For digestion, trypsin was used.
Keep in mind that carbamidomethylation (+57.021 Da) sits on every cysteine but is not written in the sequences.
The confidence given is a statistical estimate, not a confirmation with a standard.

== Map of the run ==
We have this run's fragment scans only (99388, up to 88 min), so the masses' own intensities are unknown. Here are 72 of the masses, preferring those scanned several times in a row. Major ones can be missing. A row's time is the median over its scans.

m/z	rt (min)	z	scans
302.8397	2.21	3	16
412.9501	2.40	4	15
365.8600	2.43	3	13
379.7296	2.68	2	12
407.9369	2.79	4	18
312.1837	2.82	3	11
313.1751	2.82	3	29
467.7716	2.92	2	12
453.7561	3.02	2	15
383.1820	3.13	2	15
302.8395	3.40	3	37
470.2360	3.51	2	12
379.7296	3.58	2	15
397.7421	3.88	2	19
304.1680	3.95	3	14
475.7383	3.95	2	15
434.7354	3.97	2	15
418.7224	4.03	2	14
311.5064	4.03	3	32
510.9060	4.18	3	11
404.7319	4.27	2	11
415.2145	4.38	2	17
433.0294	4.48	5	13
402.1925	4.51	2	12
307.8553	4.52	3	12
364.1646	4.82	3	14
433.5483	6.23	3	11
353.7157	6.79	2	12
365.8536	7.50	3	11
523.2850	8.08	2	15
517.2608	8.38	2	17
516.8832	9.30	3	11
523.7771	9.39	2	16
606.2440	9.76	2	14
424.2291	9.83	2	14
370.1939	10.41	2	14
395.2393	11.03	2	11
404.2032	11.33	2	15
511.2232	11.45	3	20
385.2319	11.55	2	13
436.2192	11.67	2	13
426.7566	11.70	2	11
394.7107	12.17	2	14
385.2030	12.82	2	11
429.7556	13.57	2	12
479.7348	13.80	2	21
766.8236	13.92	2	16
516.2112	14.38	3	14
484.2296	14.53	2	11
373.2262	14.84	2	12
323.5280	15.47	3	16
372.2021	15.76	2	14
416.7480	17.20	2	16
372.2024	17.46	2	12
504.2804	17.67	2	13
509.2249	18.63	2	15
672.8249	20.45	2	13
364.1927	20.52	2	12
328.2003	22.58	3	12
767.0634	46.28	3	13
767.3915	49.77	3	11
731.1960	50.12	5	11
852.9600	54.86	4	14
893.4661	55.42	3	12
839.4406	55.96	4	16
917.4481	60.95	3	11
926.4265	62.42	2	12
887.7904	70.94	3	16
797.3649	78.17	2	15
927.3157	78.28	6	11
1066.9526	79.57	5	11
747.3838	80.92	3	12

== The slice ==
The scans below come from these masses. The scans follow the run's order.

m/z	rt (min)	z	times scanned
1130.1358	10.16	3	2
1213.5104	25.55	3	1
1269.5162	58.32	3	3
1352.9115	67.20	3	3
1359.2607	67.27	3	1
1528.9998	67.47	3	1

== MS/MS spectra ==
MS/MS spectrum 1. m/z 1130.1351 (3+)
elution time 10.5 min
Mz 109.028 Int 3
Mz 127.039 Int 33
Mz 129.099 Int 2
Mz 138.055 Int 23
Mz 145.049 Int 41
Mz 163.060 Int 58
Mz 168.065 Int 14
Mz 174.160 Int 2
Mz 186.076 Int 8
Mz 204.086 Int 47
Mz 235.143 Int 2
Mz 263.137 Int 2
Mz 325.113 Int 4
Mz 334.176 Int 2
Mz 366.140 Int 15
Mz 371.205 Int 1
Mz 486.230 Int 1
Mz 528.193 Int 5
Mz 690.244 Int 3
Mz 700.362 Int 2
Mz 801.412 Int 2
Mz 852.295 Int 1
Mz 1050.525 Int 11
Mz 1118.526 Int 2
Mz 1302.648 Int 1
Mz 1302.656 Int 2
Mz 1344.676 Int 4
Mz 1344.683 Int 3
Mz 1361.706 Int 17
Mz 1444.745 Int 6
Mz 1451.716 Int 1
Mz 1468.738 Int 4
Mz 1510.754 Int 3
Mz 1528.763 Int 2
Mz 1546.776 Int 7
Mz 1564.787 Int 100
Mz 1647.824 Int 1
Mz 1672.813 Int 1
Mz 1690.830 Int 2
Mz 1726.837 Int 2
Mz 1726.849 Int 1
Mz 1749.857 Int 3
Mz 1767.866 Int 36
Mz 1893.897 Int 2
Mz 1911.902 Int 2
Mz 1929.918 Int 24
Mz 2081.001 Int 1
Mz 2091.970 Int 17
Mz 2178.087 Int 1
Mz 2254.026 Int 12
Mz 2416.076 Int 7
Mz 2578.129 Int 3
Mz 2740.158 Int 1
Peaks accounted for: {"y3": 371.205, "y4": 486.230, "y6": 700.362, "y7": 801.412, "b2": 263.137, "b3": 334.176, "a2": 235.143, "HexNAc fragment": 138.055, "HexNAc-2H2O": 168.065, "HexNAc-H2O": 186.076, "HexNAc": 204.086, "HexHexNAc": 366.140, "Hex2HexNAc": 528.193, "Y0": 1361.706, "Y1": 1564.787, "Y2": 1767.866, "Y3": 1929.918, "Y4": 2091.970, "Y5": 2254.026}
Interpretation: VYALN[Glycan:HexNAc2Hex10]TTLDHSK, probability 90%

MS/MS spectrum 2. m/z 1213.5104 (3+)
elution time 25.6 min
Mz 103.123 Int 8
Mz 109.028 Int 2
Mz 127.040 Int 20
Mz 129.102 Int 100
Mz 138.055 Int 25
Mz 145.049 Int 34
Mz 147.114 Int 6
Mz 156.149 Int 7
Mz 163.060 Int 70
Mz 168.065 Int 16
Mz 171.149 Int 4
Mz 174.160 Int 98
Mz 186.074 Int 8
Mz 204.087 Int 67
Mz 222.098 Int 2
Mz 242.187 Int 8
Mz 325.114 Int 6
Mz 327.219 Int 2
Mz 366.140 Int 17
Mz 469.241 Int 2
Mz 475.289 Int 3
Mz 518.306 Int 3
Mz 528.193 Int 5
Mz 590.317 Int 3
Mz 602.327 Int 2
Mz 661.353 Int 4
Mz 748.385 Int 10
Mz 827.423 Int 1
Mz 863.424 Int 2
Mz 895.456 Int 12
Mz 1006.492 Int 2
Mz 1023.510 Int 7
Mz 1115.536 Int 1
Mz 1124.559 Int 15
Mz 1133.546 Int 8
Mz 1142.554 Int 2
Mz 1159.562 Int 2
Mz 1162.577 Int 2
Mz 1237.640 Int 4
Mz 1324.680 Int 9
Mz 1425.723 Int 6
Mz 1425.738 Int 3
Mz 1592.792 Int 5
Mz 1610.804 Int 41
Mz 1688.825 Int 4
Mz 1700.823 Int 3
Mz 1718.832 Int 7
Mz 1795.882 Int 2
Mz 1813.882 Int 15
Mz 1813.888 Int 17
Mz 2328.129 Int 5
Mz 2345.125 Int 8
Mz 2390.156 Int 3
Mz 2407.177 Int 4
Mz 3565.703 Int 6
Peaks accounted for: {"y1": 147.114, "y4": 475.289, "y5": 590.317, "y6": 661.353, "y7": 748.385, "y8": 895.456, "y9": 1023.510, "y10": 1124.559, "y11": 1237.640, "y12": 1324.680, "y13": 1425.723, "b8": 863.424, "y1-H2O": 129.102, "y9-NH3": 1006.492, "b5-H2O": 469.241, "HexNAc fragment": 138.055, "HexNAc-2H2O": 168.065, "HexNAc-H2O": 186.074, "HexNAc": 204.087, "HexHexNAc": 366.140, "Hex2HexNAc": 528.193, "Y0": 1610.804, "Y1": 1813.882}
Interpretation: N[Glycan:HexNAc2Hex10]ATSLTQFSADSLQK picked at isotope +1, probability 90%

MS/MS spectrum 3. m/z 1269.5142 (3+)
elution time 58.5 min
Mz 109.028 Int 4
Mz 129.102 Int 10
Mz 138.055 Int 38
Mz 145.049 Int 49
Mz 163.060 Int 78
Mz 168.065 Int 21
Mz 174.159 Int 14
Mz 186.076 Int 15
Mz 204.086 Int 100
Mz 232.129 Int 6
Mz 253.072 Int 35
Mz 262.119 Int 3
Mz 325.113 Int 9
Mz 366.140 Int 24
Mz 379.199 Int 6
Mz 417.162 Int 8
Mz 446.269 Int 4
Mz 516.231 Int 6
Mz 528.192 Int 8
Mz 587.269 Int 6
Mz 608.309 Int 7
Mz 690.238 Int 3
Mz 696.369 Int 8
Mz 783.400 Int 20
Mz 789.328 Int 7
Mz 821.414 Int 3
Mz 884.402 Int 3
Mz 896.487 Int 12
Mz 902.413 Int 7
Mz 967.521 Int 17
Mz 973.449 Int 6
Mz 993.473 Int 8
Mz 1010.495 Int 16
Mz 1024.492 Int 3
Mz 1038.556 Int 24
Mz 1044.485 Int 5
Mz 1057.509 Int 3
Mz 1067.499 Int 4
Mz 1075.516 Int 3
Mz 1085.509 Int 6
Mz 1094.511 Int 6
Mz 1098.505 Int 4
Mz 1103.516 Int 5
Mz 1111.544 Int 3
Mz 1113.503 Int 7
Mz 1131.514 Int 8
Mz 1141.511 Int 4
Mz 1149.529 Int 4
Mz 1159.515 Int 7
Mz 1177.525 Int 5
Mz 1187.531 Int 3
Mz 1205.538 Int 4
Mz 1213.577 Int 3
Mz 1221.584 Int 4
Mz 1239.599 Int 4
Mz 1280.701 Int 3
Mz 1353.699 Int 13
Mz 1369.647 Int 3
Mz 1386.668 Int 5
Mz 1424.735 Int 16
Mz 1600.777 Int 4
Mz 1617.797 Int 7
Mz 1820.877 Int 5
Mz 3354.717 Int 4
Peaks accounted for: {"y2": 232.129, "y3": 379.199, "y5": 608.309, "y7": 821.414, "b9": 1010.495, "b10": 1111.544, "b11": 1239.599, "b12": 1386.668, "b9-NH3": 993.473, "b10-NH3": 1094.511, "b11-H2O": 1221.584, "b12-NH3": 1369.647, "HexNAc fragment": 138.055, "HexNAc-2H2O": 168.065, "HexNAc-H2O": 186.076, "HexNAc": 204.086, "HexHexNAc": 366.140, "Hex2HexNAc": 528.192, "Y0": 1617.797, "Y1": 1820.877}
Interpretation: AYTINSFN[Glycan:HexNAc2Hex11]VTQFNV, probability 90%

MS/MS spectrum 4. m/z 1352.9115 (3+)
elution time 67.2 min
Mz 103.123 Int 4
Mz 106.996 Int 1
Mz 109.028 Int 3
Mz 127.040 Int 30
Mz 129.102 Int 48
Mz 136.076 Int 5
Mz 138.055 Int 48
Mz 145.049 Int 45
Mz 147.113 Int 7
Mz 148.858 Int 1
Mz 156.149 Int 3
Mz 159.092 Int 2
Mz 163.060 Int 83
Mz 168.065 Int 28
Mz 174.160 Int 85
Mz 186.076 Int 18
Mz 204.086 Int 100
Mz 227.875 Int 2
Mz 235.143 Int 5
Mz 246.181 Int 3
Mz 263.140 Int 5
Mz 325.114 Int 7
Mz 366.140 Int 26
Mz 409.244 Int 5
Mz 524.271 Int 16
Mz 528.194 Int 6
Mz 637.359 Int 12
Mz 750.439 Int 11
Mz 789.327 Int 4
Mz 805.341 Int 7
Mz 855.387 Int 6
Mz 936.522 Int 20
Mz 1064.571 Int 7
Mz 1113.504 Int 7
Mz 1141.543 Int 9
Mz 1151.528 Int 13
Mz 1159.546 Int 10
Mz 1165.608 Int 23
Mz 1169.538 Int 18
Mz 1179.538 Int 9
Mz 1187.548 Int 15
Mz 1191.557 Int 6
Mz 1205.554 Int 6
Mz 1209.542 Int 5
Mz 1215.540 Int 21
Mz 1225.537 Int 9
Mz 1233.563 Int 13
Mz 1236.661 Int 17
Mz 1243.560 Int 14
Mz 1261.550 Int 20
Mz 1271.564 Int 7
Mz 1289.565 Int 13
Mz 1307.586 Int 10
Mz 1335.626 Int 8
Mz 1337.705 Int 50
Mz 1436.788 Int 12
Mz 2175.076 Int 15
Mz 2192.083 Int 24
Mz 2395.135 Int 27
Peaks accounted for: {"y1": 147.113, "y2": 246.181, "y3": 409.244, "y4": 524.271, "y5": 637.359, "y6": 750.439, "y7": 936.522, "y8": 1064.571, "y9": 1165.608, "y10": 1236.661, "y11": 1337.705, "y12": 1436.788, "b2": 263.140, "b7": 855.387, "y1-H2O": 129.102, "a2": 235.143, "HexNAc fragment": 138.055, "HexNAc-2H2O": 168.065, "HexNAc-H2O": 186.076, "HexNAc": 204.086, "HexHexNAc": 366.140, "Hex2HexNAc": 528.194, "Y0": 2192.083, "Y1": 2395.135, "Y immonium": 136.076, "W immonium": 159.092}
Interpretation: YVYN[Glycan:HexNAc2Hex9]DTVTATQWLIDYVK, probability 90%

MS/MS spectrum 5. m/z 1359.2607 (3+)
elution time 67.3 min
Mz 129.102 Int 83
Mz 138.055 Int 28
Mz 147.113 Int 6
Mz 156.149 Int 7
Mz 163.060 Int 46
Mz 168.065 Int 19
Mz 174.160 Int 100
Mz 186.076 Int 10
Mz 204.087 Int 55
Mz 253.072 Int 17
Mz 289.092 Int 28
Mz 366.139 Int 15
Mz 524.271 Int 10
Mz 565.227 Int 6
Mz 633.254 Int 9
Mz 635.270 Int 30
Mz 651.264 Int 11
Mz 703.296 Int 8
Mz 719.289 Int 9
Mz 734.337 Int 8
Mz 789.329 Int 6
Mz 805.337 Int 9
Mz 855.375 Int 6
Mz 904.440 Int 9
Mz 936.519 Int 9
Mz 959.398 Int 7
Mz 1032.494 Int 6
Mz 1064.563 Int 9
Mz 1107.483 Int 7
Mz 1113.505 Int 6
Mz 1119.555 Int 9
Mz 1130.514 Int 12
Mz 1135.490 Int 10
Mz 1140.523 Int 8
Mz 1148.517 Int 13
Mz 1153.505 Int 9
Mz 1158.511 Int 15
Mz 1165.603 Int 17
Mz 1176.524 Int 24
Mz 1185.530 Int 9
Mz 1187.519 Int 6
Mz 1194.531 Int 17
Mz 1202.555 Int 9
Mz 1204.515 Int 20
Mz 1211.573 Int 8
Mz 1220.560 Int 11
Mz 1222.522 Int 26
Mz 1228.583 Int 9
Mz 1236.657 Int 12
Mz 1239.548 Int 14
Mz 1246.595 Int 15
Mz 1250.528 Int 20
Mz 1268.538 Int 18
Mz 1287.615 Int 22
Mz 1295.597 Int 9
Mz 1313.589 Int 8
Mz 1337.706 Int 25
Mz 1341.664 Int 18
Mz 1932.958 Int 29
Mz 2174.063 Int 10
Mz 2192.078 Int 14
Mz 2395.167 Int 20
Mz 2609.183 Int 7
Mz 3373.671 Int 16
Peaks accounted for: {"y1": 147.113, "y4": 524.271, "y7": 936.519, "y8": 1064.563, "y9": 1165.603, "y10": 1236.657, "y11": 1337.706, "b7": 855.375, "y1-H2O": 129.102, "b11-NH3": 1239.548, "HexNAc fragment": 138.055, "HexNAc-2H2O": 168.065, "HexNAc-H2O": 186.076, "HexNAc": 204.087, "HexHexNAc": 366.139, "Y0": 2192.078, "Y1": 2395.167}
Interpretation: YVYNDTVTATQWLIDYVK with an N-glycan of about 1882 Da, composition not settled, taking the precursor as the M+2 isotope peak, probability 90%

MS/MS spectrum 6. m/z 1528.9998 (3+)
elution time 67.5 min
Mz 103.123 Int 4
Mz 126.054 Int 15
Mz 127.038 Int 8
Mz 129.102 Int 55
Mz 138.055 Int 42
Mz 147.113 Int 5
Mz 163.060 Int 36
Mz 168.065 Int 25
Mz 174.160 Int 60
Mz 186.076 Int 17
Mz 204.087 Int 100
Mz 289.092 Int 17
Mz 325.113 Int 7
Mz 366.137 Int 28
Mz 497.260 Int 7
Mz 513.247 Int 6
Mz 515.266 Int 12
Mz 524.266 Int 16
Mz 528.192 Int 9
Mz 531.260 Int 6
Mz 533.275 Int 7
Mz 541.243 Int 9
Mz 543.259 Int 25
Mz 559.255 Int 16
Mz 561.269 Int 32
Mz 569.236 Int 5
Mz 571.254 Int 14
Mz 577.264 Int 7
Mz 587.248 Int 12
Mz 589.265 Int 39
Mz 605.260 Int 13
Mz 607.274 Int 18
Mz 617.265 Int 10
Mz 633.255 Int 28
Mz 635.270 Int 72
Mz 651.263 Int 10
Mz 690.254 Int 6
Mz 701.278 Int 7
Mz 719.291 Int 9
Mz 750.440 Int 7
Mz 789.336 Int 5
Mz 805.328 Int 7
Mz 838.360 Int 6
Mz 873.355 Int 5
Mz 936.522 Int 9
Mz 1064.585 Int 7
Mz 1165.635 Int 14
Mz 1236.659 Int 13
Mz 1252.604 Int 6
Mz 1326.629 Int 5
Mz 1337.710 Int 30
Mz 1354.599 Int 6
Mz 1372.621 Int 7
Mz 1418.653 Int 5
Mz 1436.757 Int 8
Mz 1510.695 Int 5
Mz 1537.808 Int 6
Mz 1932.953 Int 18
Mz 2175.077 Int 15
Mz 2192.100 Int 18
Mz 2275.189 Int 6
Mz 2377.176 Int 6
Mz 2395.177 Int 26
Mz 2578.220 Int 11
Peaks accounted for: {"y1": 147.113, "y4": 524.266, "y6": 750.440, "y7": 936.522, "y8": 1064.585, "y9": 1165.635, "y10": 1236.659, "y11": 1337.710, "y12": 1436.757, "y13": 1537.808, "y1-H2O": 129.102, "b7-NH3": 838.360, "HexNAc fragment": 138.055, "HexNAc-2H2O": 168.065, "HexNAc-H2O": 186.076, "HexNAc": 204.087, "HexHexNAc": 366.137, "Hex2HexNAc": 528.192, "Y0": 2192.100, "Y1": 2395.177}
Interpretation: YVYNDTVTATQWLIDYVK with an N-glycan of about 2393 Da, composition not settled, probability 90%

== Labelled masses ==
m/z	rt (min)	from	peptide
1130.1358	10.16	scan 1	VYALN[Glycan:HexNAc2Hex10]TTLDHSK
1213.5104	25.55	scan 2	N[Glycan:HexNAc2Hex10]ATSLTQFSADSLQK picked at isotope +1
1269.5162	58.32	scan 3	AYTINSFN[Glycan:HexNAc2Hex11]VTQFNV
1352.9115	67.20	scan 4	YVYN[Glycan:HexNAc2Hex9]DTVTATQWLIDYVK
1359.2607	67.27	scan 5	YVYNDTVTATQWLIDYVK with an N-glycan of about 1882 Da, composition not settled, taking the precursor as the M+2 isotope peak
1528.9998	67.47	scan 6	YVYNDTVTATQWLIDYVK plus an N-glycan near 2393 Da; its composition is open